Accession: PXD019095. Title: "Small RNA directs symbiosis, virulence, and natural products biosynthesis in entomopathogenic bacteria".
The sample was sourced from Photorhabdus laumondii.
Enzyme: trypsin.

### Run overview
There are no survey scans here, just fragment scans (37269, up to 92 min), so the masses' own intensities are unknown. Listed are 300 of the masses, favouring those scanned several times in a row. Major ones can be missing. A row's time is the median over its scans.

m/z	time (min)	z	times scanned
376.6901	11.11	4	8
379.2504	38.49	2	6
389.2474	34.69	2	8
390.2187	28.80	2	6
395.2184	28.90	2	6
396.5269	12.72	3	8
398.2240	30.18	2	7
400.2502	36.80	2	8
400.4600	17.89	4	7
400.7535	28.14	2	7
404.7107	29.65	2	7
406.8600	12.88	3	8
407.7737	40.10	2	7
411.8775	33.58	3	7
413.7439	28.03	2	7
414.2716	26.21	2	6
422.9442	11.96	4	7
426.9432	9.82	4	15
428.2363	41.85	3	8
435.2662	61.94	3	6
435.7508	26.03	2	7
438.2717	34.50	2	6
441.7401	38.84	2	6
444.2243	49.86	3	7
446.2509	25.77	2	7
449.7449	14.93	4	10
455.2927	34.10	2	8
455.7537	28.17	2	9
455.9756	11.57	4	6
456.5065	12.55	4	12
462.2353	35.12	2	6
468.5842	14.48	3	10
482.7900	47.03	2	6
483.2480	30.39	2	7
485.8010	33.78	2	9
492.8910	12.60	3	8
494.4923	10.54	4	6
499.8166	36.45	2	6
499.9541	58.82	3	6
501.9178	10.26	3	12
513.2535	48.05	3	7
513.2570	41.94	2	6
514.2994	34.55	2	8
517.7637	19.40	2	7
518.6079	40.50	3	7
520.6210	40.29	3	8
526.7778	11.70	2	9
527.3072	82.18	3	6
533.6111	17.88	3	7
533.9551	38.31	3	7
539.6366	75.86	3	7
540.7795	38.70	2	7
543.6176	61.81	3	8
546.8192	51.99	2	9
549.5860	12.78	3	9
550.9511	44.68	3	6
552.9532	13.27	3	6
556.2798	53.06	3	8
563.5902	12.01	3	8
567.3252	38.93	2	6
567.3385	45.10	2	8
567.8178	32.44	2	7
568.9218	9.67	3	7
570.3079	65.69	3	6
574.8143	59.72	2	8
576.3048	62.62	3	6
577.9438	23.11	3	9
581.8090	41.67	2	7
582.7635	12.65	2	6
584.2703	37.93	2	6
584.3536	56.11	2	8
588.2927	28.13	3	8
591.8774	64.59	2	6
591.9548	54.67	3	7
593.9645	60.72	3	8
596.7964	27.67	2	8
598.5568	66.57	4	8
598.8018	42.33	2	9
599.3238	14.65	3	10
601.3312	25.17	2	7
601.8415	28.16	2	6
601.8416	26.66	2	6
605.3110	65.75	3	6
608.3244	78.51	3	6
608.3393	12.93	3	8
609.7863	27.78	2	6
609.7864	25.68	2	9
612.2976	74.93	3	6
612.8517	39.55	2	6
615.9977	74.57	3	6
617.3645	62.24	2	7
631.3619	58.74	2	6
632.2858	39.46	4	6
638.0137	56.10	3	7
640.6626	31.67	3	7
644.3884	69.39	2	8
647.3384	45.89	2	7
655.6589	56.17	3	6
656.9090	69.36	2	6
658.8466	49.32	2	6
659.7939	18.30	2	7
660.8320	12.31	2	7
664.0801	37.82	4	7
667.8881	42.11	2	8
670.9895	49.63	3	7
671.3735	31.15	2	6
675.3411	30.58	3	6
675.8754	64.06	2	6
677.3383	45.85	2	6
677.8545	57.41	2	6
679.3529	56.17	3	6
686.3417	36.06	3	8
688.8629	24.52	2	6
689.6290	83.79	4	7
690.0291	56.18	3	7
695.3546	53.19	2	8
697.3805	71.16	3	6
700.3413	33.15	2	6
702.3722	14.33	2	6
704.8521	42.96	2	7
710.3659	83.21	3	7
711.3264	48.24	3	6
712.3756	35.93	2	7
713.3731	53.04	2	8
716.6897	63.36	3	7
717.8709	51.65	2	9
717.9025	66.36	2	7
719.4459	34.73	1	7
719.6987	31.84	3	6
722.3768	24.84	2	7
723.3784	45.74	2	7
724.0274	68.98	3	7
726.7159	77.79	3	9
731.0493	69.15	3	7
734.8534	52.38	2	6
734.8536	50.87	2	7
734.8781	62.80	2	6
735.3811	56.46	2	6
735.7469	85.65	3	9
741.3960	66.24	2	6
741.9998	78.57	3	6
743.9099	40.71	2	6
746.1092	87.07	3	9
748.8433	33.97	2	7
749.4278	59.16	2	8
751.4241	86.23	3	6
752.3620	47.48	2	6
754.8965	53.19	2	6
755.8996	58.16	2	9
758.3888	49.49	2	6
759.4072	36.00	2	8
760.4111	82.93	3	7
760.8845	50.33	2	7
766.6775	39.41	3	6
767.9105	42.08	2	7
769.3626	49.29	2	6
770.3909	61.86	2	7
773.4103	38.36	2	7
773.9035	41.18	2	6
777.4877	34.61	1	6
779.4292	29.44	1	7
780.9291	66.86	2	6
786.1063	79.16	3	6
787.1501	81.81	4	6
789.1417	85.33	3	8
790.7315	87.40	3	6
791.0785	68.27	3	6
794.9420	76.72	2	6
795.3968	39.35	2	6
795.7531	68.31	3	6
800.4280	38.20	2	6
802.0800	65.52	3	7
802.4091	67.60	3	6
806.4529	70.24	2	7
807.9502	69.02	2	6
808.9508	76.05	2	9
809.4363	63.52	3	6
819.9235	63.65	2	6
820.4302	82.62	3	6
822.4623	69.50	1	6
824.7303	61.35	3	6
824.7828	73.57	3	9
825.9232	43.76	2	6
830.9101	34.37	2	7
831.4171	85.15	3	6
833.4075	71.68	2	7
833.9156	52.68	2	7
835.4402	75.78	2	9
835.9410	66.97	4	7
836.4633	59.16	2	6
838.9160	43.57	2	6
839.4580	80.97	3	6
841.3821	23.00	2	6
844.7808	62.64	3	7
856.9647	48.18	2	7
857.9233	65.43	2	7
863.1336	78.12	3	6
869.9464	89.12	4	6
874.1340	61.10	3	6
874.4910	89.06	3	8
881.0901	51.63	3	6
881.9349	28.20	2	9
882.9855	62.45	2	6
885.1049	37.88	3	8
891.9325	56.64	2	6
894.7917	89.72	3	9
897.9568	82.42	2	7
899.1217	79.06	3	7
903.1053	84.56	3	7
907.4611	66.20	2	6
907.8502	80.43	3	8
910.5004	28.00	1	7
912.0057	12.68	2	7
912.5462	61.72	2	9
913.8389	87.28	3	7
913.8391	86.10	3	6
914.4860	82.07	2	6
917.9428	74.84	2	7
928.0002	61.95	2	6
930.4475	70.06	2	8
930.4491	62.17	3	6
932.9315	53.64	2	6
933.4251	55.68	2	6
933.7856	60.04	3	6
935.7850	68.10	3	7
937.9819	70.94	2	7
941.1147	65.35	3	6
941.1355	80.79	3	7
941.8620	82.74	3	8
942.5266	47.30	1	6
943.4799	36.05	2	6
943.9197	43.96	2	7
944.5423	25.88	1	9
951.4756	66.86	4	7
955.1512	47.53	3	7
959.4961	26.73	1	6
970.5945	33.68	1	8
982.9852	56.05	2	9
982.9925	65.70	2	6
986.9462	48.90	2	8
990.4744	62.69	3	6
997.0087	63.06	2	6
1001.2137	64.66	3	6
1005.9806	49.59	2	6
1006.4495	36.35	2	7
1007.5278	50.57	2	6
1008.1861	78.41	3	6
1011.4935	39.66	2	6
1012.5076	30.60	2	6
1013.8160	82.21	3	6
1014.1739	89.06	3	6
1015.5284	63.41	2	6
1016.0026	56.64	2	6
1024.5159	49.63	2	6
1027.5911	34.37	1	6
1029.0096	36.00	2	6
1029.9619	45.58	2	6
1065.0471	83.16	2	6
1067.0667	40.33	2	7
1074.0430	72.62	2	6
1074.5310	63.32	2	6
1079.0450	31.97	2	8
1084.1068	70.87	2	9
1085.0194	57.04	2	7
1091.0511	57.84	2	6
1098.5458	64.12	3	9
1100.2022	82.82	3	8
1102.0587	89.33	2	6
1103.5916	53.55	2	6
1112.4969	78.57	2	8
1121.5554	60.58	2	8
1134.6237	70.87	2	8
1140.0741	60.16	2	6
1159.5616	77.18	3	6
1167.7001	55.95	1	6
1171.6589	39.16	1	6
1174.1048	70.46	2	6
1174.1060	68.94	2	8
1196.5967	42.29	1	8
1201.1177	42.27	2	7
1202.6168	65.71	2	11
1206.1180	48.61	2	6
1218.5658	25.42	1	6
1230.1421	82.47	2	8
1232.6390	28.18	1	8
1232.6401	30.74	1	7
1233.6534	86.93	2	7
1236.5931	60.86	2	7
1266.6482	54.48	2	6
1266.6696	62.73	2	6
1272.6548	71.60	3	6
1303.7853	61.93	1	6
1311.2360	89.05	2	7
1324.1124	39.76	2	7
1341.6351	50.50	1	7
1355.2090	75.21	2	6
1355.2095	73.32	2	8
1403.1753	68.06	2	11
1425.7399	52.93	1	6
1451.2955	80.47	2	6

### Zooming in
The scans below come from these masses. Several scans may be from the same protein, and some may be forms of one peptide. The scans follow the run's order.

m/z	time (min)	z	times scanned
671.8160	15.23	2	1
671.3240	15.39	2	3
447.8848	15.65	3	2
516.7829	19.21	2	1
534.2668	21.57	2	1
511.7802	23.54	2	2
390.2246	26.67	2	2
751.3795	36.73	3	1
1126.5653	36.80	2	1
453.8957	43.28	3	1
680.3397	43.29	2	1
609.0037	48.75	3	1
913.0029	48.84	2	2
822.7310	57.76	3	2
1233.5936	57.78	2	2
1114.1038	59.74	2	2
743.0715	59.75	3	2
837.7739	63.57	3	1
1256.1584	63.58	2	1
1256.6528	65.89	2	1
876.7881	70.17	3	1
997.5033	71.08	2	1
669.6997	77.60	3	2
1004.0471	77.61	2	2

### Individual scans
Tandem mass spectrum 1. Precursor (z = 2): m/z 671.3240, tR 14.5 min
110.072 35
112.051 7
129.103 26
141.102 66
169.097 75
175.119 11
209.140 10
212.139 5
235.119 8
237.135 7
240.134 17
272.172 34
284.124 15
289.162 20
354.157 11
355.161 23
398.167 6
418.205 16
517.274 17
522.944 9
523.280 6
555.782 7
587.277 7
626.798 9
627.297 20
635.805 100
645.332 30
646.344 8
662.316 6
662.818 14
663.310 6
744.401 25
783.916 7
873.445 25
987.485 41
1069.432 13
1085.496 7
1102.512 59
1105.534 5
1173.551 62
Assignment: APADNEVQVENR
P(correct): 0.99
Protein: NADPH:quinone reductase (GPY51_22880, A0A6L9JQG5)
Peak labels: 175.119 -> y1, 289.162 -> y2, 418.205 -> y3, 517.274 -> y4, 645.332 -> y5, 744.401 -> y6, 873.445 -> y7, 987.485 -> y8, 1102.512 -> y9, 1173.551 -> y10, 587.277 -> y10(2+), 635.805 -> y11(2+), 169.097 -> b2, 240.134 -> b3, 355.161 -> b4, 1085.496 -> y9-NH3, 626.798 -> y11-H2O(2+), 141.102 -> a2, 212.139 -> a3, 662.316 -> parent-H2O(2+), 284.124 -> internal-PAD, 398.167 -> internal-PADN, 646.344 -> y5 13C

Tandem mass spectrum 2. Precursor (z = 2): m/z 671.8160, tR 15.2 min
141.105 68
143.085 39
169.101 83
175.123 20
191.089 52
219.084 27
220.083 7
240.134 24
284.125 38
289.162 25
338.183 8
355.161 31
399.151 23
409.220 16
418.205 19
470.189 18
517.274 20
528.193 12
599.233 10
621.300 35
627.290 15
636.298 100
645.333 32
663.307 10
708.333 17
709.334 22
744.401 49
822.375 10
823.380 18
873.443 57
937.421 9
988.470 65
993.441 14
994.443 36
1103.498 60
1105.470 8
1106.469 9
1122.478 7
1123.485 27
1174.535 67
Relative to scan 1, this peptide measures about 0.98 Da heavier. The peaks in common include that scan's b3, b4, y2, y3, y4, y5, y6 and y7. Moved by the same mass, divided by the ion's charge: that scan's y8 to 988.470, y9 to 1103.498, y10 to 1174.535, y11(2+) to 636.298.
Assignment: APADN[Deamidated]EVQVENR
P(correct): 0.99
Protein: NADPH:quinone reductase (GPY51_22880, A0A6L9JQG5)
Peak labels: 289.162 -> y2, 418.205 -> y3, 517.274 -> y4, 645.333 -> y5, 744.401 -> y6, 873.443 -> y7, 988.470 -> y8, 1103.498 -> y9, 1174.535 -> y10, 636.298 -> y11(2+), 240.134 -> b3, 355.161 -> b4, 470.189 -> b5, 599.233 -> b6, 627.290 -> y11-H2O(2+), 663.307 -> parent-NH3(2+), 141.105 -> internal-PA-CO, 169.101 -> internal-PA, 284.125 -> internal-PAD, 399.151 -> internal-PADN[Deamidated], 528.193 -> internal-PADN[Deamidated]E

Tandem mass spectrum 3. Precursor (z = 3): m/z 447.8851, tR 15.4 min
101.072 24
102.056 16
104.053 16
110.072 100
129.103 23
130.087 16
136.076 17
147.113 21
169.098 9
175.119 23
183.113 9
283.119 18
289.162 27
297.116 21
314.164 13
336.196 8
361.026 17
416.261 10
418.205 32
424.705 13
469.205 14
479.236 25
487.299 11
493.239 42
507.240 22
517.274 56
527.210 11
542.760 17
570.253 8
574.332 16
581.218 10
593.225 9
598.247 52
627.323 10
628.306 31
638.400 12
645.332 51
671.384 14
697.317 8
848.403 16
The same neutral mass as scan 1, in a different charge state. The peaks in common include scan 1's b2, y1, y2, y3, y4 and y5.
Assignment: APADNEVQVENR
P(correct): 0.99
Protein: NADPH:quinone reductase (GPY51_22880, A0A6L9JQG5)
Peak labels: 175.119 -> y1, 289.162 -> y2, 418.205 -> y3, 517.274 -> y4, 645.332 -> y5, 169.098 -> b2, 469.205 -> b5, 598.247 -> b6, 697.317 -> b7, 627.323 -> y5-H2O, 628.306 -> y5-NH3, 314.164 -> y5-H2O(2+), 542.760 -> y9-H2O(2+), 581.218 -> b6-NH3, 570.253 -> a6, 527.210 -> internal-PADNE, 101.072 -> immonium Q, 102.056 -> immonium E

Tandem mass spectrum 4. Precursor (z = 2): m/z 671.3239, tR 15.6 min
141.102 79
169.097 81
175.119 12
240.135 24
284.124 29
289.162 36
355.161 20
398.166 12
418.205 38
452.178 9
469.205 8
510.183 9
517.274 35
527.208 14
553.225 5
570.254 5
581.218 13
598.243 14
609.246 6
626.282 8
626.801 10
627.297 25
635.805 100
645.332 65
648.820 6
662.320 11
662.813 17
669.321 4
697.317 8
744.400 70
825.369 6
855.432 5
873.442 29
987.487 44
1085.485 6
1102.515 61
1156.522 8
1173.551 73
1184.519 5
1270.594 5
The same precursor as scan 1. The peaks in common include scan 1's y4, y5, y6, y7, y8, y9, y10 and y11(2+).
Assignment: APADNEVQVENR
P(correct): 0.99
Protein: NADPH:quinone reductase (GPY51_22880, A0A6L9JQG5)
Peak labels: 175.119 -> y1, 289.162 -> y2, 418.205 -> y3, 517.274 -> y4, 645.332 -> y5, 744.400 -> y6, 873.442 -> y7, 987.487 -> y8, 1102.515 -> y9, 1173.551 -> y10, 1270.594 -> y11, 635.805 -> y11(2+), 169.097 -> b2, 240.135 -> b3, 355.161 -> b4, 469.205 -> b5, 598.243 -> b6, 697.317 -> b7, 825.369 -> b8, 855.432 -> y7-H2O, 1085.485 -> y9-NH3, 1156.522 -> y10-NH3, 626.801 -> y11-H2O(2+), 452.178 -> b5-NH3, 581.218 -> b6-NH3, 141.102 -> a2, 570.254 -> a6, 669.321 -> a7, 662.320 -> parent-H2O(2+), 662.813 -> parent-NH3(2+), 284.124 -> internal-PAD, 398.166 -> internal-PADN, 527.208 -> internal-PADNE, 626.282 -> internal-PADNEV

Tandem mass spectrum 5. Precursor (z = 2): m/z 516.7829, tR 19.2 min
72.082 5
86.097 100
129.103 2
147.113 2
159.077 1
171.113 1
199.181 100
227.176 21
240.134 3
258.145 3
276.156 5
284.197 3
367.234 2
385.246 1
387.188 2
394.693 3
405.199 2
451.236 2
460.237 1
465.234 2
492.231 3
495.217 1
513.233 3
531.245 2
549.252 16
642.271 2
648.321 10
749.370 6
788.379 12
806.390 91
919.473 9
Assignment: LIGTVGSEEK
P(correct): 0.99
Protein: NADPH:quinone reductase (GPY51_22880, A0A6L9JQG5)
Peak labels: 147.113 -> y1, 276.156 -> y2, 405.199 -> y3, 492.231 -> y4, 549.252 -> y5, 648.321 -> y6, 749.370 -> y7, 806.390 -> y8, 919.473 -> y9, 460.237 -> y9(2+), 227.176 -> b2, 284.197 -> b3, 385.246 -> b4, 129.103 -> y1-H2O, 258.145 -> y2-H2O, 387.188 -> y3-H2O, 531.245 -> y5-H2O, 788.379 -> y8-H2O, 394.693 -> y8-H2O(2+), 451.236 -> y9-H2O(2+), 367.234 -> b4-H2O, 199.181 -> a2, 159.077 -> internal-GT, 171.113 -> internal-IG, 72.082 -> immonium V, 86.097 -> immonium L/I

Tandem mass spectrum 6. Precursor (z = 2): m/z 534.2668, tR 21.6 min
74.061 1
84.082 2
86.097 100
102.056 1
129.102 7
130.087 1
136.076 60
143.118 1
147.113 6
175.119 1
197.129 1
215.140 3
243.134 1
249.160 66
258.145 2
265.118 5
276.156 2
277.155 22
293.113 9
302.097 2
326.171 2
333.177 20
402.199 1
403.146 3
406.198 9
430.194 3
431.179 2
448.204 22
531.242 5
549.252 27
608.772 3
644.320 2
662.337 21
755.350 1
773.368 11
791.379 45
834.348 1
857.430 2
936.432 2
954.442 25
Assignment: IYEITN[Deamidated]GEK
P(correct): 0.99
Protein: NADPH:quinone reductase (GPY51_22880, A0A6L9JQG5)
Peak labels: 147.113 -> y1, 276.156 -> y2, 333.177 -> y3, 448.204 -> y4, 549.252 -> y5, 662.337 -> y6, 791.379 -> y7, 954.442 -> y8, 277.155 -> b2, 406.198 -> b3, 129.102 -> y1-H2O, 130.087 -> y1-NH3, 258.145 -> y2-H2O, 430.194 -> y4-H2O, 431.179 -> y4-NH3, 531.242 -> y5-H2O, 644.320 -> y6-H2O, 773.368 -> y7-H2O, 936.432 -> y8-H2O, 249.160 -> a2, 197.129 -> internal-IT-H2O, 215.140 -> internal-IT, 243.134 -> internal-EI, 265.118 -> internal-YE-CO, 293.113 -> internal-YE, 302.097 -> internal-N[Deamidated]GE, 403.146 -> internal-TN[Deamidated]GE, 74.061 -> immonium T, 84.082 -> immonium K-NH3, 86.097 -> immonium L/I, 102.056 -> immonium E, 136.076 -> immonium Y

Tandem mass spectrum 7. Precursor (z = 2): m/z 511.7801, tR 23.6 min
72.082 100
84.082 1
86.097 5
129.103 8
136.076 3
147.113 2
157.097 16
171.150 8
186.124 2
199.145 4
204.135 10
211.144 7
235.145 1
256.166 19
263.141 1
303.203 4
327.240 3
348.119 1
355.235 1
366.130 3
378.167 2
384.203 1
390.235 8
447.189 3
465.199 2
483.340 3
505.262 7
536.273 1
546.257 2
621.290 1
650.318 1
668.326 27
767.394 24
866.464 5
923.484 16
Assignment: VGVVYDSVGK
P(correct): 0.99
Protein: NADPH:quinone reductase (GPY51_22880, A0A6L9JQG5)
Peak labels: 147.113 -> y1, 204.135 -> y2, 303.203 -> y3, 390.235 -> y4, 505.262 -> y5, 668.326 -> y6, 767.394 -> y7, 384.203 -> y7(2+), 866.464 -> y8, 923.484 -> y9, 157.097 -> b2, 256.166 -> b3, 355.235 -> b4, 186.124 -> y2-H2O, 650.318 -> y6-H2O, 129.103 -> a2, 327.240 -> a4, 171.150 -> internal-VV-CO, 199.145 -> internal-VV, 235.145 -> internal-VY-CO, 263.141 -> internal-VY, 348.119 -> internal-YDS-H2O, 366.130 -> internal-YDS, 378.167 -> internal-VYD, 465.199 -> internal-VYDS, 72.082 -> immonium V, 84.082 -> immonium K-NH3, 136.076 -> immonium Y

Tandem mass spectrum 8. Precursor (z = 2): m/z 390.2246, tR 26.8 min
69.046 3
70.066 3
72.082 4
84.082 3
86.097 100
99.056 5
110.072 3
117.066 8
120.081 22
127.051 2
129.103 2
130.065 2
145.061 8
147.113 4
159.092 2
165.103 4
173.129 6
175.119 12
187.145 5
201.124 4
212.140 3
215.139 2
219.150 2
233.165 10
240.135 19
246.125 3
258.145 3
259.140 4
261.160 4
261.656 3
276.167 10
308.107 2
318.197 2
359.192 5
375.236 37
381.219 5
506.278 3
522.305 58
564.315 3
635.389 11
Assignment: GSLFVTR
P(correct): 0.99
Protein: NADPH:quinone reductase (GPY51_22880, A0A6L9JQG5)
Peak labels: 175.119 -> y1, 276.167 -> y2, 375.236 -> y3, 522.305 -> y4, 261.656 -> y4(2+), 635.389 -> y5, 318.197 -> y5(2+), 145.061 -> b2, 258.145 -> b3, 259.140 -> y2-NH3, 127.051 -> b2-H2O, 240.135 -> b3-H2O, 117.066 -> a2, 381.219 -> parent-H2O(2+), 173.129 -> internal-SL-CO, 201.124 -> internal-SL, 233.165 -> internal-LF-CO, 261.160 -> internal-LF, 72.082 -> immonium V, 86.097 -> immonium L/I, 120.081 -> immonium F

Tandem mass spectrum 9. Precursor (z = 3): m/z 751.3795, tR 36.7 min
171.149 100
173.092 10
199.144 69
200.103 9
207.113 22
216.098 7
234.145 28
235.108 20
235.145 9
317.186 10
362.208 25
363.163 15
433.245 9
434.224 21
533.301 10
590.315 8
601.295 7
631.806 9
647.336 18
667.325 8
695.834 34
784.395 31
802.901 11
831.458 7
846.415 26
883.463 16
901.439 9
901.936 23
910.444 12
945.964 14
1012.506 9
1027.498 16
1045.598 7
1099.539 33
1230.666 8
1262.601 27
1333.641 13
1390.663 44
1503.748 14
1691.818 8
Assignment: VVYAQSTLGAYSEVHNVAESK
P(correct): 0.99
Protein: NADPH:quinone reductase (GPY51_22880, A0A6L9JQG5)
Peak labels: 234.145 -> y2, 434.224 -> y4, 647.336 -> y6, 784.395 -> y7, 883.463 -> y8, 1012.506 -> y9, 1099.539 -> y10, 1262.601 -> y11, 631.806 -> y11(2+), 1333.641 -> y12, 667.325 -> y12(2+), 1390.663 -> y13, 695.834 -> y13(2+), 1503.748 -> y14, 802.901 -> y15(2+), 1691.818 -> y16, 846.415 -> y16(2+), 910.444 -> y17(2+), 945.964 -> y18(2+), 1027.498 -> y19(2+), 199.144 -> b2, 362.208 -> b3, 433.245 -> b4, 173.092 -> y3-H2O(2+), 901.936 -> y17-NH3(2+), 901.439 -> b17-NH3(2+), 171.149 -> a2, 200.103 -> internal-AQ, 207.113 -> internal-YA-CO, 216.098 -> internal-QS, 235.108 -> internal-YA, 363.163 -> internal-YAQ, 235.145 -> y2 13C

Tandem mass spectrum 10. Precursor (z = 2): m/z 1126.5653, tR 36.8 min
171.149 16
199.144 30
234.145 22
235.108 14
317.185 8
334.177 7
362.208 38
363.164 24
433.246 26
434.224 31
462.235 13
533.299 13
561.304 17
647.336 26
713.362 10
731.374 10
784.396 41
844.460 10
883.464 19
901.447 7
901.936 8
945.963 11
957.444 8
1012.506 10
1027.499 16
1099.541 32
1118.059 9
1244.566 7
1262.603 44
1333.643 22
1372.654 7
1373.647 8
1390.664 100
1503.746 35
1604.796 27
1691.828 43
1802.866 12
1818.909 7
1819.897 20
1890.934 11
The same neutral mass as scan 9, in a different charge state and at about the same time. Recurring here: scan 9's y10, y11, y12, y13, y14, y16, y18(2+) and y19(2+).
Assignment: VVYAQSTLGAYSEVHNVAESK
P(correct): 0.99
Protein: NADPH:quinone reductase (GPY51_22880, A0A6L9JQG5)
Peak labels: 234.145 -> y2, 434.224 -> y4, 533.299 -> y5, 647.336 -> y6, 784.396 -> y7, 883.464 -> y8, 1012.506 -> y9, 1099.541 -> y10, 1262.603 -> y11, 1333.643 -> y12, 1390.664 -> y13, 1503.746 -> y14, 1604.796 -> y15, 1691.828 -> y16, 1819.897 -> y17, 1890.934 -> y18, 945.963 -> y18(2+), 1027.499 -> y19(2+), 199.144 -> b2, 362.208 -> b3, 433.246 -> b4, 561.304 -> b5, 1818.909 -> b17, 1372.654 -> y13-H2O, 1373.647 -> y13-NH3, 1802.866 -> y17-NH3, 901.936 -> y17-NH3(2+), 731.374 -> b7-H2O, 844.460 -> b8-H2O, 171.149 -> a2, 1118.059 -> parent-NH3(2+), 235.108 -> internal-YA, 334.177 -> internal-VYA, 363.164 -> internal-YAQ, 462.235 -> internal-VYAQ

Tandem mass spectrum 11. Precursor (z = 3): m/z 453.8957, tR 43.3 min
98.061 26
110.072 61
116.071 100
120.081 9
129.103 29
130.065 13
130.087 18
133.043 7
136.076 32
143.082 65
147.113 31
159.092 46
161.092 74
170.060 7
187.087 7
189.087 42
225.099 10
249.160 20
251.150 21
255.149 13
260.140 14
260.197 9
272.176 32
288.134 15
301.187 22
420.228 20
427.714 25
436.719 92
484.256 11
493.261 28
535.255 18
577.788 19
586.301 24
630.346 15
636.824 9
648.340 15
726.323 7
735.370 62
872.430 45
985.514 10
Assignment: STWLHSLDC[Carbamidomethyl]LK
P(correct): 0.99
Protein: NADPH:quinone reductase (GPY51_22880, A0A6L9JQG5)
Peak labels: 147.113 -> y1, 260.197 -> y2, 420.228 -> y3, 535.255 -> y4, 648.340 -> y5, 735.370 -> y6, 872.430 -> y7, 436.719 -> y7(2+), 985.514 -> y8, 493.261 -> y8(2+), 586.301 -> y9(2+), 636.824 -> y10(2+), 189.087 -> b2, 129.103 -> y1-H2O, 130.087 -> y1-NH3, 427.714 -> y7-H2O(2+), 484.256 -> y8-H2O(2+), 577.788 -> y9-NH3(2+), 161.092 -> a2, 225.099 -> internal-HS, 251.150 -> internal-LH, 260.140 -> internal-TW-CO, 288.134 -> internal-TW, 110.072 -> immonium H, 133.043 -> immonium C(cam), 159.092 -> immonium W

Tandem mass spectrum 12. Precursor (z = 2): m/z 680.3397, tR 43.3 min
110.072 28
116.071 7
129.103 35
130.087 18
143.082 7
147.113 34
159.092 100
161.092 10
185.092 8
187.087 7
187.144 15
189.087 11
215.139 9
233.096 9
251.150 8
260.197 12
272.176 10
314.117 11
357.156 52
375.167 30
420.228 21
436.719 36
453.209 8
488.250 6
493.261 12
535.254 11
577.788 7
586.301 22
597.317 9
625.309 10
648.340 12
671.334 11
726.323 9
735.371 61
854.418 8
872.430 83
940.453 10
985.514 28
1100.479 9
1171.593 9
Same neutral mass as scan 11, at another charge and at about the same time. Recurring here: scan 11's y4, y5, y6, y7, y7(2+), y8, y8(2+) and y9(2+).
Assignment: STWLHSLDC[Carbamidomethyl]LK
P(correct): 0.99
Protein: NADPH:quinone reductase (GPY51_22880, A0A6L9JQG5)
Peak labels: 147.113 -> y1, 260.197 -> y2, 420.228 -> y3, 535.254 -> y4, 648.340 -> y5, 735.371 -> y6, 872.430 -> y7, 436.719 -> y7(2+), 985.514 -> y8, 493.261 -> y8(2+), 1171.593 -> y9, 586.301 -> y9(2+), 189.087 -> b2, 375.167 -> b3, 488.250 -> b4, 625.309 -> b5, 940.453 -> b8, 1100.479 -> b9, 129.103 -> y1-H2O, 130.087 -> y1-NH3, 854.418 -> y7-H2O, 577.788 -> y9-NH3(2+), 357.156 -> b3-H2O, 161.092 -> a2, 597.317 -> a5, 671.334 -> parent-H2O(2+), 251.150 -> internal-LH, 453.209 -> internal-HSLD, 110.072 -> immonium H, 159.092 -> immonium W

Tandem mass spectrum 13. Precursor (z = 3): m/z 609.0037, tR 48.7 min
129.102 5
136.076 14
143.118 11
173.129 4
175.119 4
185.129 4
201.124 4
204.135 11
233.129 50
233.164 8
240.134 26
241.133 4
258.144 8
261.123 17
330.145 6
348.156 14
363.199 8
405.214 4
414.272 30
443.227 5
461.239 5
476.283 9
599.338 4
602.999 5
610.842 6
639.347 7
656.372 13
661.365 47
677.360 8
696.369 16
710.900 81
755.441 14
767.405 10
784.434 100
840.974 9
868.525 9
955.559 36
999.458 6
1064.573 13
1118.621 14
Compared with scan 8, this peptide measures about 1045.55 Da heavier. Recurring here: that scan's b3 and y1. Moved by the same mass, divided by the ion's charge: that scan's y4(2+) to 784.434 (y14(2+) here), y5(2+) to 840.974 (y15(2+) here).
Assignment: GSLFVTRPSIAGYISTR
P(correct): 0.99
Protein: NADPH:quinone reductase (GPY51_22880, A0A6L9JQG5)
Peak labels: 175.119 -> y1, 363.199 -> y3, 476.283 -> y4, 639.347 -> y5, 696.369 -> y6, 767.405 -> y7, 1064.573 -> y10, 610.842 -> y11(2+), 661.365 -> y12(2+), 710.900 -> y13(2+), 784.434 -> y14(2+), 840.974 -> y15(2+), 258.144 -> b3, 405.214 -> b4, 240.134 -> b3-H2O, 602.999 -> parent-H2O(3+), 173.129 -> internal-SL-CO, 185.129 -> internal-IA, 201.124 -> internal-SL, 136.076 -> immonium Y

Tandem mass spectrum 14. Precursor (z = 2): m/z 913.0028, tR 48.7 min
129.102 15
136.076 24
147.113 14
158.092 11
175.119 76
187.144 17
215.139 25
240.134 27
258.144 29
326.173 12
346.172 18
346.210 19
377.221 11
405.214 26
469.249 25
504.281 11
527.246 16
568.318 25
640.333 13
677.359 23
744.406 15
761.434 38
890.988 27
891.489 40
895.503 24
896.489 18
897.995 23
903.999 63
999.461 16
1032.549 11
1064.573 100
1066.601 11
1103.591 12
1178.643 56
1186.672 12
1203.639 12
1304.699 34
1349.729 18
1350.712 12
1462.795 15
The same neutral mass as scan 13, in a different charge state and at about the same time. Recurring here: that scan's b3, b4, y1 and y10.
Assignment: GSLFVTRPSIAGYISTR
P(correct): 0.99
Protein: NADPH:quinone reductase (GPY51_22880, A0A6L9JQG5)
Peak labels: 175.119 -> y1, 1064.573 -> y10, 258.144 -> b3, 405.214 -> b4, 504.281 -> b5, 761.434 -> b7, 1186.672 -> b12, 1349.729 -> b13, 1462.795 -> b14, 158.092 -> y1-NH3, 346.172 -> y3-NH3, 1203.639 -> y11-NH3, 1304.699 -> y12-NH3, 240.134 -> b3-H2O, 744.406 -> b7-NH3, 377.221 -> a4, 903.999 -> parent-H2O(2+), 136.076 -> immonium Y, 1350.712 -> b13 13C

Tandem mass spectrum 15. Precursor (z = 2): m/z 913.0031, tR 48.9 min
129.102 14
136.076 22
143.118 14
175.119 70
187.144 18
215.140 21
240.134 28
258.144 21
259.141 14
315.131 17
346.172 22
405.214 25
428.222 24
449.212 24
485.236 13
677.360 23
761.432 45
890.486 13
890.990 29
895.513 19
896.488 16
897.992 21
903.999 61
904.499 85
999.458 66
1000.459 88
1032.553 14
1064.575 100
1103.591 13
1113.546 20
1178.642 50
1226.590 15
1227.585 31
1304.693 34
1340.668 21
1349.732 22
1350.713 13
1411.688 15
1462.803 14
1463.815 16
The same precursor as scan 14 and at about the same time. Shared peaks include scan 14's b3, b4, b7, b13, b14, y1 and y10.
Assignment: GSLFVTRPSIAGYISTR
P(correct): 0.90
Protein: NADPH:quinone reductase (GPY51_22880, A0A6L9JQG5)
Peak labels: 175.119 -> y1, 1064.575 -> y10, 258.144 -> b3, 405.214 -> b4, 761.432 -> b7, 1349.732 -> b13, 1462.803 -> b14, 259.141 -> y2-NH3, 346.172 -> y3-NH3, 1304.693 -> y12-NH3, 240.134 -> b3-H2O, 903.999 -> parent-H2O(2+), 136.076 -> immonium Y, 904.499 -> parent-H2O(2+) 13C, 1350.713 -> b13 13C, 1463.815 -> b14 13C
Probable co-eluting peptide: GIDGAALNIPDDMLHSGK, 2+, precursor 912.45. Ions: 428.222 -> y4, 485.236 -> b6, 999.458 -> y9, 1226.590 -> y11

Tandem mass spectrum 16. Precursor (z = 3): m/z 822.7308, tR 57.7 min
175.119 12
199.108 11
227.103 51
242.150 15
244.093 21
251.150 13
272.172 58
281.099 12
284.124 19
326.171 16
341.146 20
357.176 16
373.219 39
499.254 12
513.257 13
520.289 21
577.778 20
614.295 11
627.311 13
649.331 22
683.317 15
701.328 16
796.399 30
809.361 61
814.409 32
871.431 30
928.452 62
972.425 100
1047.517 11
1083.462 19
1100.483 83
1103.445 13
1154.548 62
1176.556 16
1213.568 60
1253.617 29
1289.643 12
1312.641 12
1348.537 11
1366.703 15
Assignment: HIEFSSIGGPEVLQYC[Carbamidomethyl]EFTPR
P(correct): 0.99
Protein: NADPH:quinone reductase (GPY51_22880, A0A6L9JQG5)
Peak labels: 175.119 -> y1, 272.172 -> y2, 373.219 -> y3, 520.289 -> y4, 649.331 -> y5, 809.361 -> y6, 972.425 -> y7, 1100.483 -> y8, 1213.568 -> y9, 1312.641 -> y10, 251.150 -> b2, 614.295 -> b5, 701.328 -> b6, 814.409 -> b7, 871.431 -> b8, 928.452 -> b9, 513.257 -> b10(2+), 1154.548 -> b11, 577.778 -> b11(2+), 1253.617 -> b12, 627.311 -> b12(2+), 1366.703 -> b13, 1083.462 -> y8-NH3, 683.317 -> b6-H2O, 796.399 -> b7-H2O, 199.108 -> internal-TP, 227.103 -> internal-PE, 242.150 -> internal-LQ, 284.124 -> internal-GPE, 326.171 -> internal-PEV, 341.146 -> internal-GGPE

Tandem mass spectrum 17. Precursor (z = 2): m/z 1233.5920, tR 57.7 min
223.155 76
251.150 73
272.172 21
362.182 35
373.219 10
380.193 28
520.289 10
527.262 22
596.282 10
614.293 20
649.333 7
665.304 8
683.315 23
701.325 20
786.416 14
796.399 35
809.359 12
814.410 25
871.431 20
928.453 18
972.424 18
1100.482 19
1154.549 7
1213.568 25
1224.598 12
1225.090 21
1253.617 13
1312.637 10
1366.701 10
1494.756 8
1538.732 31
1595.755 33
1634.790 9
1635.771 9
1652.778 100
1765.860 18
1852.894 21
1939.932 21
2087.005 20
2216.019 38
Same neutral mass as scan 16, in a different charge state and at about the same time. Shared peaks include that scan's y3, y4, y5, y6, y7, y8, y9 and y10.
Assignment: HIEFSSIGGPEVLQYC[Carbamidomethyl]EFTPR
P(correct): 0.99
Protein: NADPH:quinone reductase (GPY51_22880, A0A6L9JQG5)
Peak labels: 272.172 -> y2, 373.219 -> y3, 520.289 -> y4, 649.333 -> y5, 809.359 -> y6, 972.424 -> y7, 1100.482 -> y8, 1213.568 -> y9, 1312.637 -> y10, 1538.732 -> y12, 1595.755 -> y13, 1652.778 -> y14, 1765.860 -> y15, 1852.894 -> y16, 1939.932 -> y17, 2087.005 -> y18, 2216.019 -> y19, 251.150 -> b2, 380.193 -> b3, 527.262 -> b4, 614.293 -> b5, 701.325 -> b6, 814.410 -> b7, 871.431 -> b8, 928.453 -> b9, 1154.549 -> b11, 1253.617 -> b12, 1366.701 -> b13, 1494.756 -> b14, 362.182 -> b3-H2O, 596.282 -> b5-H2O, 683.315 -> b6-H2O, 796.399 -> b7-H2O, 223.155 -> a2, 786.416 -> a7, 1224.598 -> parent-H2O(2+), 1225.090 -> parent-NH3(2+)

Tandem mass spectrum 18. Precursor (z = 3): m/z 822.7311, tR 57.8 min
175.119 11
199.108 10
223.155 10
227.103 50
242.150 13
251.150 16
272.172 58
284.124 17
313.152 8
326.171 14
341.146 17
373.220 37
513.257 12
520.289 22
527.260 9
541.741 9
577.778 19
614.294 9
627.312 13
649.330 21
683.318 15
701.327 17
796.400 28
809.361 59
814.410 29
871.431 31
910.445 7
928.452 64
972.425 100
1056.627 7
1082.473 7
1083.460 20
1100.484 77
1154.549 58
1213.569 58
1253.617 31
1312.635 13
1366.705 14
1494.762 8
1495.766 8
The same precursor as scan 16 and at about the same time. The peaks in common include that scan's y3, y4, y5, y6, y7, y8, y9 and y10.
Assignment: HIEFSSIGGPEVLQYC[Carbamidomethyl]EFTPR
P(correct): 0.99
Protein: NADPH:quinone reductase (GPY51_22880, A0A6L9JQG5)
Peak labels: 175.119 -> y1, 272.172 -> y2, 373.220 -> y3, 520.289 -> y4, 649.330 -> y5, 809.361 -> y6, 972.425 -> y7, 1100.484 -> y8, 1213.569 -> y9, 1312.635 -> y10, 251.150 -> b2, 527.260 -> b4, 614.294 -> b5, 701.327 -> b6, 814.410 -> b7, 871.431 -> b8, 928.452 -> b9, 513.257 -> b10(2+), 1154.549 -> b11, 577.778 -> b11(2+), 1253.617 -> b12, 627.312 -> b12(2+), 1366.705 -> b13, 1494.762 -> b14, 1082.473 -> y8-H2O, 1083.460 -> y8-NH3, 541.741 -> y8-H2O(2+), 683.318 -> b6-H2O, 796.400 -> b7-H2O, 910.445 -> b9-H2O, 223.155 -> a2, 199.108 -> internal-TP, 227.103 -> internal-PE, 242.150 -> internal-LQ, 284.124 -> internal-GPE, 326.171 -> internal-PEV, 341.146 -> internal-GGPE, 1495.766 -> b14 13C

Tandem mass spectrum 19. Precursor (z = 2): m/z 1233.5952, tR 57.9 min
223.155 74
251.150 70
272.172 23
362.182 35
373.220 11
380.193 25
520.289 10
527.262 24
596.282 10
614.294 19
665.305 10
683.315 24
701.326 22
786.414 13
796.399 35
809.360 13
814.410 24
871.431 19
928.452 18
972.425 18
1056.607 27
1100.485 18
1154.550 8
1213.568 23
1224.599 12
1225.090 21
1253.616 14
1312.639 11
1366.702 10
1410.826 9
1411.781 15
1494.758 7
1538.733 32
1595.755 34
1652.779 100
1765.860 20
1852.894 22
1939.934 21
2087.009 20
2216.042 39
Same neutral mass as scan 18, at another charge and at about the same time. Recurring here: that scan's y2, y3, y4, y6, y7, y8, y9 and y10.
Assignment: HIEFSSIGGPEVLQYC[Carbamidomethyl]EFTPR
P(correct): 0.99
Protein: NADPH:quinone reductase (GPY51_22880, A0A6L9JQG5)
Peak labels: 272.172 -> y2, 373.220 -> y3, 520.289 -> y4, 809.360 -> y6, 972.425 -> y7, 1100.485 -> y8, 1213.568 -> y9, 1312.639 -> y10, 1538.733 -> y12, 1595.755 -> y13, 1652.779 -> y14, 1765.860 -> y15, 1852.894 -> y16, 1939.934 -> y17, 2087.009 -> y18, 2216.042 -> y19, 251.150 -> b2, 380.193 -> b3, 527.262 -> b4, 614.294 -> b5, 701.326 -> b6, 814.410 -> b7, 871.431 -> b8, 928.452 -> b9, 1154.550 -> b11, 1253.616 -> b12, 1366.702 -> b13, 1494.758 -> b14, 362.182 -> b3-H2O, 596.282 -> b5-H2O, 683.315 -> b6-H2O, 796.399 -> b7-H2O, 223.155 -> a2, 786.414 -> a7, 1225.090 -> parent-NH3(2+)

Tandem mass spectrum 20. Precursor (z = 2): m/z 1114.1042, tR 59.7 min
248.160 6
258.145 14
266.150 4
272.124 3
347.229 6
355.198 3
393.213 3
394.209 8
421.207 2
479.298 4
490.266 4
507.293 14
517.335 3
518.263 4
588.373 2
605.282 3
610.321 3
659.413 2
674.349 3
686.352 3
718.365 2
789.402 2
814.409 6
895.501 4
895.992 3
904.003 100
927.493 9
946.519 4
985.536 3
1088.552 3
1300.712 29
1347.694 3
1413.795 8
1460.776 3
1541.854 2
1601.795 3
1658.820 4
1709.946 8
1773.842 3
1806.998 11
Assignment: SGLYPPAQLPSGLGTEAAGIVTK
P(correct): 0.99
Protein: NADPH:quinone reductase (GPY51_22880, A0A6L9JQG5)
Peak labels: 248.160 -> y2, 347.229 -> y3, 517.335 -> y5, 588.373 -> y6, 659.413 -> y7, 946.519 -> y10, 1300.712 -> y14, 1413.795 -> y15, 1541.854 -> y16, 1709.946 -> y18, 1806.998 -> y19, 904.003 -> y19(2+), 985.536 -> y20(2+), 258.145 -> b3, 421.207 -> b4, 518.263 -> b5, 686.352 -> b7, 814.409 -> b8, 927.493 -> b9, 393.213 -> a4, 490.266 -> a5, 266.150 -> internal-PPA, 355.198 -> internal-LPSG, 394.209 -> internal-PPAQ, 507.293 -> internal-PPAQL
Probable co-eluting peptide: GDVLADGPSTDLGELALGQNMR, 2+, precursor 1115.05. Ions: 272.124 -> b3, 605.282 -> y5, 718.365 -> y6, 789.402 -> y7, 1088.552 -> y10, 1601.795 -> y15, 1658.820 -> y16, 1773.842 -> y17

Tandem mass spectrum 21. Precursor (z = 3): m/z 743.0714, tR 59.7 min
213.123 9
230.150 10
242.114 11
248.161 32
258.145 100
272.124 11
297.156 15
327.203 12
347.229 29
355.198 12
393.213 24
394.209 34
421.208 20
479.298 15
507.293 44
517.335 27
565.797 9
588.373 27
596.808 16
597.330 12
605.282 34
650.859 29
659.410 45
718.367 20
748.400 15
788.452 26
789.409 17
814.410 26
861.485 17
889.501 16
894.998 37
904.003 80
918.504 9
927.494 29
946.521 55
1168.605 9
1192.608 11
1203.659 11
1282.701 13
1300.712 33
Same neutral mass as scan 20, at another charge and at about the same time. The peaks in common include that scan's y2, y3, y5, y6, y7, y10, y14 and y19(2+).
Assignment: SGLYPPAQLPSGLGTEAAGIVTK
P(correct): 0.99
Protein: NADPH:quinone reductase (GPY51_22880, A0A6L9JQG5)
Peak labels: 248.161 -> y2, 347.229 -> y3, 517.335 -> y5, 588.373 -> y6, 659.410 -> y7, 788.452 -> y8, 889.501 -> y9, 946.521 -> y10, 1203.659 -> y13, 1300.712 -> y14, 650.859 -> y14(2+), 904.003 -> y19(2+), 258.145 -> b3, 421.208 -> b4, 814.410 -> b8, 927.494 -> b9, 1168.605 -> b12, 1282.701 -> y14-H2O, 894.998 -> y19-H2O(2+), 230.150 -> a3, 393.213 -> a4, 242.114 -> internal-PSG, 297.156 -> internal-PAQ, 355.198 -> internal-LPSG, 394.209 -> internal-PPAQ, 507.293 -> internal-PPAQL
Probable co-eluting peptide: GDVLADGPSTDLGELALGQNMR, 3+, precursor 743.70. Ions: 272.124 -> b3, 605.282 -> y5, 718.367 -> y6, 789.409 -> y7

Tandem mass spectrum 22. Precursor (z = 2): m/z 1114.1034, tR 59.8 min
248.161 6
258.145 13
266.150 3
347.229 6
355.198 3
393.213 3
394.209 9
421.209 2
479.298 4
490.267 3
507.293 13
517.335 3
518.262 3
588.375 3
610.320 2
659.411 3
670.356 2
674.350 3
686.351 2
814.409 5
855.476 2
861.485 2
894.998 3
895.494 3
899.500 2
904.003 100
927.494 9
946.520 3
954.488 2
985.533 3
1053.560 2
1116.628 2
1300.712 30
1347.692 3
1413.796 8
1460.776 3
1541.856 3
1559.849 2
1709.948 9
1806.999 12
Same neutral mass as scan 21, in a different charge state and at about the same time. Shared peaks include that scan's y2, y3, y5, y6, y7, y10, y14 and y19(2+).
Assignment: SGLYPPAQLPSGLGTEAAGIVTK
P(correct): 0.99
Protein: NADPH:quinone reductase (GPY51_22880, A0A6L9JQG5)
Peak labels: 248.161 -> y2, 347.229 -> y3, 517.335 -> y5, 588.375 -> y6, 659.411 -> y7, 946.520 -> y10, 1116.628 -> y12, 1300.712 -> y14, 1413.796 -> y15, 1541.856 -> y16, 1709.948 -> y18, 855.476 -> y18(2+), 1806.999 -> y19, 904.003 -> y19(2+), 985.533 -> y20(2+), 258.145 -> b3, 421.209 -> b4, 518.262 -> b5, 686.351 -> b7, 814.409 -> b8, 927.494 -> b9, 894.998 -> y19-H2O(2+), 895.494 -> y19-NH3(2+), 393.213 -> a4, 490.267 -> a5, 899.500 -> a9, 266.150 -> internal-PPA, 355.198 -> internal-LPSG, 394.209 -> internal-PPAQ, 507.293 -> internal-PPAQL

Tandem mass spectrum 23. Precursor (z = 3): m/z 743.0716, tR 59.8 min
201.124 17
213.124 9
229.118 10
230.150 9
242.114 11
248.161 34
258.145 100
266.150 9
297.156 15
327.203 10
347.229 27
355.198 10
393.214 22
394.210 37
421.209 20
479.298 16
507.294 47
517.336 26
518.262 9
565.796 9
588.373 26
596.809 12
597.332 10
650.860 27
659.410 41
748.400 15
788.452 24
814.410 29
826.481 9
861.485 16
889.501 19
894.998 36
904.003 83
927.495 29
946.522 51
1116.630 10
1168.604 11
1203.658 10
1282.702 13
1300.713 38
The same precursor as scan 21 and at about the same time. Recurring here: scan 21's y7, y8, y9, y10, y13, y14, y14(2+) and y19(2+).
Assignment: SGLYPPAQLPSGLGTEAAGIVTK
P(correct): 0.99
Protein: NADPH:quinone reductase (GPY51_22880, A0A6L9JQG5)
Peak labels: 248.161 -> y2, 347.229 -> y3, 517.336 -> y5, 588.373 -> y6, 659.410 -> y7, 788.452 -> y8, 889.501 -> y9, 946.522 -> y10, 1116.630 -> y12, 1203.658 -> y13, 1300.713 -> y14, 650.860 -> y14(2+), 904.003 -> y19(2+), 258.145 -> b3, 421.209 -> b4, 518.262 -> b5, 814.410 -> b8, 927.495 -> b9, 1168.604 -> b12, 1282.702 -> y14-H2O, 894.998 -> y19-H2O(2+), 230.150 -> a3, 393.214 -> a4, 201.124 -> internal-VT, 242.114 -> internal-PSG, 266.150 -> internal-PPA, 297.156 -> internal-PAQ, 355.198 -> internal-LPSG, 394.210 -> internal-PPAQ, 507.294 -> internal-PPAQL

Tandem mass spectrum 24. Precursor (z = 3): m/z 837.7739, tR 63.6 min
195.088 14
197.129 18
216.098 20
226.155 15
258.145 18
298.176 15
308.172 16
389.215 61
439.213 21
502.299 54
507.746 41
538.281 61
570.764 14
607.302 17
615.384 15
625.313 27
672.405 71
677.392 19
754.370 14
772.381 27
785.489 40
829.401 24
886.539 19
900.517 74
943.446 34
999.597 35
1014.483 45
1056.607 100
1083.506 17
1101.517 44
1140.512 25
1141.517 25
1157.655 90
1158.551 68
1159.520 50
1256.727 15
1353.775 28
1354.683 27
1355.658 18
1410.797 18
Assignment: HGLMVSFGNASGPVTGVDLGILNQK
P(correct): 0.99
Protein: NADPH:quinone reductase (GPY51_22880, A0A6L9JQG5)
Peak labels: 389.215 -> y3, 502.299 -> y4, 615.384 -> y5, 672.405 -> y6, 785.489 -> y7, 900.517 -> y8, 1056.607 -> y10, 1157.655 -> y11, 1256.727 -> y12, 1353.775 -> y13, 677.392 -> y13(2+), 1410.797 -> y14, 195.088 -> b2, 308.172 -> b3, 439.213 -> b4, 538.281 -> b5, 625.313 -> b6, 772.381 -> b7, 829.401 -> b8, 943.446 -> b9, 1014.483 -> b10, 507.746 -> b10(2+), 1101.517 -> b11, 258.145 -> y2-NH3, 607.302 -> b6-H2O, 754.370 -> b7-H2O, 1083.506 -> b11-H2O, 1141.517 -> b12-NH3, 570.764 -> b12-H2O(2+), 197.129 -> internal-PV, 216.098 -> internal-ASG, 298.176 -> internal-PVT

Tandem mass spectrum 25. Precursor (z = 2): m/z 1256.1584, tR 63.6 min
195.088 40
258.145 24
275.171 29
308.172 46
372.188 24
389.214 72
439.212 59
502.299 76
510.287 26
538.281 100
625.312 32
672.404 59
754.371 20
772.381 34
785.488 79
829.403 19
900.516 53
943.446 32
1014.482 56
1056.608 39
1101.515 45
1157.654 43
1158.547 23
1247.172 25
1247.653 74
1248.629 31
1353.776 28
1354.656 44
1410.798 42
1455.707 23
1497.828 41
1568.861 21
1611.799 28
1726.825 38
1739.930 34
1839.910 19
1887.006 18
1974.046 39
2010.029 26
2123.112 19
The same neutral mass as scan 24, in a different charge state and at about the same time. Shared peaks include that scan's y4, y6, y7, y8, y10, y11, y13 and y14.
Assignment: HGLMVSFGNASGPVTGVDLGILNQK
P(correct): 0.98
Protein: NADPH:quinone reductase (GPY51_22880, A0A6L9JQG5)
Peak labels: 275.171 -> y2, 389.214 -> y3, 502.299 -> y4, 672.404 -> y6, 785.488 -> y7, 900.516 -> y8, 1056.608 -> y10, 1157.654 -> y11, 1353.776 -> y13, 1410.798 -> y14, 1497.828 -> y15, 1568.861 -> y16, 1739.930 -> y18, 1887.006 -> y19, 1974.046 -> y20, 195.088 -> b2, 308.172 -> b3, 439.212 -> b4, 538.281 -> b5, 625.312 -> b6, 772.381 -> b7, 829.403 -> b8, 943.446 -> b9, 1014.482 -> b10, 1101.515 -> b11, 1158.547 -> b12, 1354.656 -> b14, 1455.707 -> b15, 1611.799 -> b17, 1726.825 -> b18, 1839.910 -> b19, 2010.029 -> b21, 2123.112 -> b22, 258.145 -> y2-NH3, 372.188 -> y3-NH3, 754.371 -> b7-H2O, 510.287 -> a5, 1247.653 -> parent-NH3(2+)

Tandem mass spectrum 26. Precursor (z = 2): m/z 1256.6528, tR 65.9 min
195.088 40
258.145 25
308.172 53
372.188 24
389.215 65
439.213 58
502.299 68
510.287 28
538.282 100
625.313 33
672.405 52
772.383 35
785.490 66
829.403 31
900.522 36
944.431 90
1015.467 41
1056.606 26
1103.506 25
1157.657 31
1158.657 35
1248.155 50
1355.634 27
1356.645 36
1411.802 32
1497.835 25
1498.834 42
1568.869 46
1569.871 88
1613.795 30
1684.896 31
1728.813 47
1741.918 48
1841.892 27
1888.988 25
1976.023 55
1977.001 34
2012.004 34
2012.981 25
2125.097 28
Against scan 25, this peptide measures about 0.99 Da heavier. The peaks in common include that scan's y4, y6, y7, y8, y10, y11, y15 and y16. Moved by the same mass: scan 25's b9 to 944.431, b10 to 1015.467, b14 to 1355.634.
Assignment: HGLMVSFGN[Deamidated]ASGPVTGVDLGILNQK
P(correct): 0.99
Protein: NADPH:quinone reductase (GPY51_22880, A0A6L9JQG5)
Peak labels: 389.215 -> y3, 502.299 -> y4, 672.405 -> y6, 785.490 -> y7, 900.522 -> y8, 1056.606 -> y10, 1157.657 -> y11, 1497.835 -> y15, 1568.869 -> y16, 195.088 -> b2, 308.172 -> b3, 439.213 -> b4, 538.282 -> b5, 625.313 -> b6, 772.383 -> b7, 829.403 -> b8, 944.431 -> b9, 1015.467 -> b10, 1355.634 -> b14, 258.145 -> y2-NH3, 372.188 -> y3-NH3, 510.287 -> a5, 1158.657 -> y11 13C, 1356.645 -> b14 13C, 1498.834 -> y15 13C

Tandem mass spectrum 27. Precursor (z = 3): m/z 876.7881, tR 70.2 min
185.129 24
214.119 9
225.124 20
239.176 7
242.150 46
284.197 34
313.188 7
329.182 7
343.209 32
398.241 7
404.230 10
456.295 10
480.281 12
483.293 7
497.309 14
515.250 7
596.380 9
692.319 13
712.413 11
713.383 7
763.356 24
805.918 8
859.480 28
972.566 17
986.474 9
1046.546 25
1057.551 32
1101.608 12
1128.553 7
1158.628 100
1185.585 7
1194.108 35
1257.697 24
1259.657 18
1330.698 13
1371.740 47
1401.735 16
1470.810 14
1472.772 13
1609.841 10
Assignment: IQSGEPFLFHAAAGGVGLIAC[Carbamidomethyl]QWAK
P(correct): 0.99
Protein: NADPH:quinone reductase (GPY51_22880, A0A6L9JQG5)
Peak labels: 404.230 -> y3, 692.319 -> y5, 763.356 -> y6, 1046.546 -> y9, 1259.657 -> y12, 1330.698 -> y13, 1401.735 -> y14, 1472.772 -> y15, 1609.841 -> y16, 1057.551 -> y20(2+), 1194.108 -> y23(2+), 242.150 -> b2, 329.182 -> b3, 515.250 -> b5, 225.124 -> b2-NH3, 214.119 -> internal-AAA, 713.383 -> internal-PFLFHA
Probable co-eluting peptide: IAVVNVGEIFQQLPAR, 2+, precursor 877.50. Ions: 185.129 -> b2, 284.197 -> b3, 343.209 -> y3, 456.295 -> y4, 497.309 -> b5, 596.380 -> b6, 712.413 -> y6, 859.480 -> y7, 972.566 -> y8, 1101.608 -> y9, 1158.628 -> y10, 1257.697 -> y11, 1371.740 -> y12, 1470.810 -> y13

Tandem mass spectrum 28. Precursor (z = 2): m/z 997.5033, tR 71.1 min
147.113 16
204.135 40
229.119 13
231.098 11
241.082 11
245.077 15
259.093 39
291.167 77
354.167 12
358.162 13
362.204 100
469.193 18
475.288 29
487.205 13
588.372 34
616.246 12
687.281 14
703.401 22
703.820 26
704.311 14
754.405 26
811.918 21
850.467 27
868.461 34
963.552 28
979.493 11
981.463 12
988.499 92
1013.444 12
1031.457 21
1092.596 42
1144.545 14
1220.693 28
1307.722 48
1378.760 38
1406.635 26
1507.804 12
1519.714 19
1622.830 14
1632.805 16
Assignment: EELDEASKELFDLIASGK
P(correct): 0.99
Protein: NADPH:quinone reductase (GPY51_22880, A0A6L9JQG5)
Peak labels: 147.113 -> y1, 204.135 -> y2, 291.167 -> y3, 362.204 -> y4, 475.288 -> y5, 588.372 -> y6, 703.401 -> y7, 850.467 -> y8, 963.552 -> y9, 1092.596 -> y10, 1220.693 -> y11, 1307.722 -> y12, 1378.760 -> y13, 1507.804 -> y14, 754.405 -> y14(2+), 1622.830 -> y15, 811.918 -> y15(2+), 868.461 -> y16(2+), 259.093 -> b2, 487.205 -> b4, 616.246 -> b5, 687.281 -> b6, 1031.457 -> b9, 1144.545 -> b10, 1406.635 -> b12, 703.820 -> b12(2+), 1519.714 -> b13, 1632.805 -> b14, 241.082 -> b2-H2O, 354.167 -> b3-H2O, 469.193 -> b4-H2O, 1013.444 -> b9-H2O, 231.098 -> a2, 988.499 -> parent-H2O(2+), 229.119 -> internal-LD, 245.077 -> internal-DE, 358.162 -> internal-ELD, 704.311 -> b12(2+) 13C

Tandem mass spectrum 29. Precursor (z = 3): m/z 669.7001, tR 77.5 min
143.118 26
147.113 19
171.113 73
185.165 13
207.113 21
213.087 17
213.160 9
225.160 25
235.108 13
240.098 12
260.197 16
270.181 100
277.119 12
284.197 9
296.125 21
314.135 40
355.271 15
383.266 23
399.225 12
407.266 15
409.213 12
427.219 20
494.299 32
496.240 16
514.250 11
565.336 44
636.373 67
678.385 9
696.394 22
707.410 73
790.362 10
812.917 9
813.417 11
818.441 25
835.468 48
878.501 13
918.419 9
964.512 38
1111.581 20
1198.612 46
Assignment: VAVLPDTISFEQAAASFLK
P(correct): 0.99
Protein: NADPH:quinone reductase (GPY51_22880, A0A6L9JQG5)
Peak labels: 147.113 -> y1, 260.197 -> y2, 407.266 -> y3, 494.299 -> y4, 565.336 -> y5, 636.373 -> y6, 707.410 -> y7, 835.468 -> y8, 964.512 -> y9, 1111.581 -> y10, 1198.612 -> y11, 812.917 -> y15(2+), 171.113 -> b2, 270.181 -> b3, 383.266 -> b4, 696.394 -> b7, 818.441 -> y8-NH3, 678.385 -> b7-H2O, 878.501 -> b9-H2O, 143.118 -> a2, 355.271 -> a4, 185.165 -> internal-VL-CO, 207.113 -> internal-SF-CO, 213.087 -> internal-PD, 213.160 -> internal-VL, 235.108 -> internal-SF, 277.119 -> internal-FE, 284.197 -> internal-AVL, 296.125 -> internal-PDT-H2O, 314.135 -> internal-PDT, 427.219 -> internal-LPDT, 514.250 -> internal-PDTIS, 813.417 -> y15(2+) 13C

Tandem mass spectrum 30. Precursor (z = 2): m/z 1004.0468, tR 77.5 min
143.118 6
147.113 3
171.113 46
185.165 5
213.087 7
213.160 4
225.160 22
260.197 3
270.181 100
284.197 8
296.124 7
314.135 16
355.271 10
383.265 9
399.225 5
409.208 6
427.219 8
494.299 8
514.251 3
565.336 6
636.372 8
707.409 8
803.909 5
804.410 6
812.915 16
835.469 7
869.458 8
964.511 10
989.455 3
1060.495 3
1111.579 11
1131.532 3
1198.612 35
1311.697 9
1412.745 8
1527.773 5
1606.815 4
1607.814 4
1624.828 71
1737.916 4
The same neutral mass as scan 29, in a different charge state and at about the same time. The peaks in common include that scan's y5, y6, y7, y8, y9, y10, y11 and y15(2+).
Assignment: VAVLPDTISFEQAAASFLK
P(correct): 0.99
Protein: NADPH:quinone reductase (GPY51_22880, A0A6L9JQG5)
Peak labels: 147.113 -> y1, 260.197 -> y2, 494.299 -> y4, 565.336 -> y5, 636.372 -> y6, 707.409 -> y7, 835.469 -> y8, 964.511 -> y9, 1111.579 -> y10, 1198.612 -> y11, 1311.697 -> y12, 1412.745 -> y13, 1527.773 -> y14, 1624.828 -> y15, 812.915 -> y15(2+), 1737.916 -> y16, 869.458 -> y16(2+), 171.113 -> b2, 270.181 -> b3, 383.265 -> b4, 1606.815 -> y15-H2O, 803.909 -> y15-H2O(2+), 804.410 -> y15-NH3(2+), 143.118 -> a2, 355.271 -> a4, 185.165 -> internal-VL-CO, 213.087 -> internal-PD, 213.160 -> internal-VL, 284.197 -> internal-AVL, 296.124 -> internal-PDT-H2O, 314.135 -> internal-PDT, 427.219 -> internal-LPDT, 514.251 -> internal-PDTIS, 1607.814 -> y15-H2O 13C

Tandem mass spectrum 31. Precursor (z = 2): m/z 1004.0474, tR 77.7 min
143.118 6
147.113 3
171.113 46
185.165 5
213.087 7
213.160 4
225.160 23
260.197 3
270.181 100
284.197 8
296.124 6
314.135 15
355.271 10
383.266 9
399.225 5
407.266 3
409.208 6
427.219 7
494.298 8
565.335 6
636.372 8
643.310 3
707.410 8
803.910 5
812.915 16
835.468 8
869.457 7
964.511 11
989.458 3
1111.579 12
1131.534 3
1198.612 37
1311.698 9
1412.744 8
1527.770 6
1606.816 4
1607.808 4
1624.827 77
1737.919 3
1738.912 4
Same precursor as scan 30 and at about the same time. Recurring here: scan 30's y11, y12, y13, y14, y15, y15(2+), y16 and y16(2+).
Assignment: VAVLPDTISFEQAAASFLK
P(correct): 0.99
Protein: NADPH:quinone reductase (GPY51_22880, A0A6L9JQG5)
Peak labels: 147.113 -> y1, 260.197 -> y2, 407.266 -> y3, 494.298 -> y4, 565.335 -> y5, 636.372 -> y6, 707.410 -> y7, 835.468 -> y8, 964.511 -> y9, 1111.579 -> y10, 1198.612 -> y11, 1311.698 -> y12, 1412.744 -> y13, 1527.770 -> y14, 1624.827 -> y15, 812.915 -> y15(2+), 1737.919 -> y16, 869.457 -> y16(2+), 171.113 -> b2, 270.181 -> b3, 383.266 -> b4, 1606.816 -> y15-H2O, 1607.808 -> y15-NH3, 803.910 -> y15-H2O(2+), 143.118 -> a2, 355.271 -> a4, 185.165 -> internal-VL-CO, 213.087 -> internal-PD, 213.160 -> internal-VL, 284.197 -> internal-AVL, 296.124 -> internal-PDT-H2O, 314.135 -> internal-PDT, 427.219 -> internal-LPDT, 1738.912 -> y16 13C

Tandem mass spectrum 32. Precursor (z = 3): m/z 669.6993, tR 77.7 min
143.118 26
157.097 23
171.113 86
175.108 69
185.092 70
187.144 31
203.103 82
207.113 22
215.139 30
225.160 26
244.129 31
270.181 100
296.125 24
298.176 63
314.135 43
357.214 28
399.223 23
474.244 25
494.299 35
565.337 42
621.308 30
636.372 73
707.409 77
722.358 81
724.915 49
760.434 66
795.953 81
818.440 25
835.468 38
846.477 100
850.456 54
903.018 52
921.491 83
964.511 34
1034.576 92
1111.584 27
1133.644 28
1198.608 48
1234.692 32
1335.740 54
The same precursor as scan 29 and at about the same time. The peaks in common include that scan's y4, y5, y6, y7, y8, y9, y10 and y11.
Assignment: VAVLPDTISFEQAAASFLK
P(correct): 0.99
Protein: NADPH:quinone reductase (GPY51_22880, A0A6L9JQG5)
Peak labels: 494.299 -> y4, 565.337 -> y5, 636.372 -> y6, 707.409 -> y7, 835.468 -> y8, 964.511 -> y9, 1111.584 -> y10, 1198.608 -> y11, 171.113 -> b2, 270.181 -> b3, 818.440 -> y8-NH3, 474.244 -> y9-NH3(2+), 143.118 -> a2, 296.125 -> internal-PDT-H2O, 314.135 -> internal-PDT
Probable co-eluting peptide: TTLTAAITTVLAKTFGGNAR, 3+, precursor 669.72. Ions: 203.103 -> b2, 621.308 -> y6, 722.358 -> y7, 850.456 -> y8, 921.491 -> y9, 1034.576 -> y10, 1133.644 -> y11, 1234.692 -> y12, 1335.740 -> y13

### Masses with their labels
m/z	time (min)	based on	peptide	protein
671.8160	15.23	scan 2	APADN[Deamidated]EVQVENR	NADPH:quinone reductase (A0A6L9JQG5)
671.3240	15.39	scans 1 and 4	APADNEVQVENR	NADPH:quinone reductase (A0A6L9JQG5)
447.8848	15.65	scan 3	APADNEVQVENR	NADPH:quinone reductase (A0A6L9JQG5)
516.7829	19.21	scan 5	LIGTVGSEEK	NADPH:quinone reductase (A0A6L9JQG5)
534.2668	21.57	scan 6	IYEITN[Deamidated]GEK	NADPH:quinone reductase (A0A6L9JQG5)
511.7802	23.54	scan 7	VGVVYDSVGK	NADPH:quinone reductase (A0A6L9JQG5)
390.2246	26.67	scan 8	GSLFVTR	NADPH:quinone reductase (A0A6L9JQG5)
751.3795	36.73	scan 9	VVYAQSTLGAYSEVHNVAESK	NADPH:quinone reductase (A0A6L9JQG5)
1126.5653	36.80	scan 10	VVYAQSTLGAYSEVHNVAESK	NADPH:quinone reductase (A0A6L9JQG5)
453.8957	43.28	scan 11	STWLHSLDC[Carbamidomethyl]LK	NADPH:quinone reductase (A0A6L9JQG5)
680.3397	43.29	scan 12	STWLHSLDC[Carbamidomethyl]LK	NADPH:quinone reductase (A0A6L9JQG5)
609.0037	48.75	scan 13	GSLFVTRPSIAGYISTR	NADPH:quinone reductase (A0A6L9JQG5)
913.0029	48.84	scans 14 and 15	GSLFVTRPSIAGYISTR	NADPH:quinone reductase (A0A6L9JQG5)
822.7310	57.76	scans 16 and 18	HIEFSSIGGPEVLQYC[Carbamidomethyl]EFTPR	NADPH:quinone reductase (A0A6L9JQG5)
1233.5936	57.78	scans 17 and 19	HIEFSSIGGPEVLQYC[Carbamidomethyl]EFTPR	NADPH:quinone reductase (A0A6L9JQG5)
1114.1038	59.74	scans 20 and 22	SGLYPPAQLPSGLGTEAAGIVTK	NADPH:quinone reductase (A0A6L9JQG5)
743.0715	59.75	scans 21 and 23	SGLYPPAQLPSGLGTEAAGIVTK	NADPH:quinone reductase (A0A6L9JQG5)
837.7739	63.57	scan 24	HGLMVSFGNASGPVTGVDLGILNQK	NADPH:quinone reductase (A0A6L9JQG5)
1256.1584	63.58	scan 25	HGLMVSFGNASGPVTGVDLGILNQK	NADPH:quinone reductase (A0A6L9JQG5)
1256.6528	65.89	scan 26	HGLMVSFGN[Deamidated]ASGPVTGVDLGILNQK	NADPH:quinone reductase (A0A6L9JQG5)
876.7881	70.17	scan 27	IQSGEPFLFHAAAGGVGLIAC[Carbamidomethyl]QWAK	NADPH:quinone reductase (A0A6L9JQG5)
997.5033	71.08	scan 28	EELDEASKELFDLIASGK	NADPH:quinone reductase (A0A6L9JQG5)
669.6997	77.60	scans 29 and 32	VAVLPDTISFEQAAASFLK	NADPH:quinone reductase (A0A6L9JQG5)
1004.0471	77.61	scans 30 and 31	VAVLPDTISFEQAAASFLK	NADPH:quinone reductase (A0A6L9JQG5)

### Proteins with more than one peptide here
- Scans 1, 2, 3, 4, 5, 6, 7, 8, 9, 10, 11, 12, 13, 14, 15, 16, 17, 18, 19, 20, 21, 22, 23, 24, 25, 26, 27, 28, 29, 30, 31 and 32: 14 peptides of NADPH:quinone reductase (GPY51_22880, A0A6L9JQG5). These scans cover residues 4-36, 49-71, 85-124, 138-162, 168-177, 201-230 and 232-291 of its 327 residues.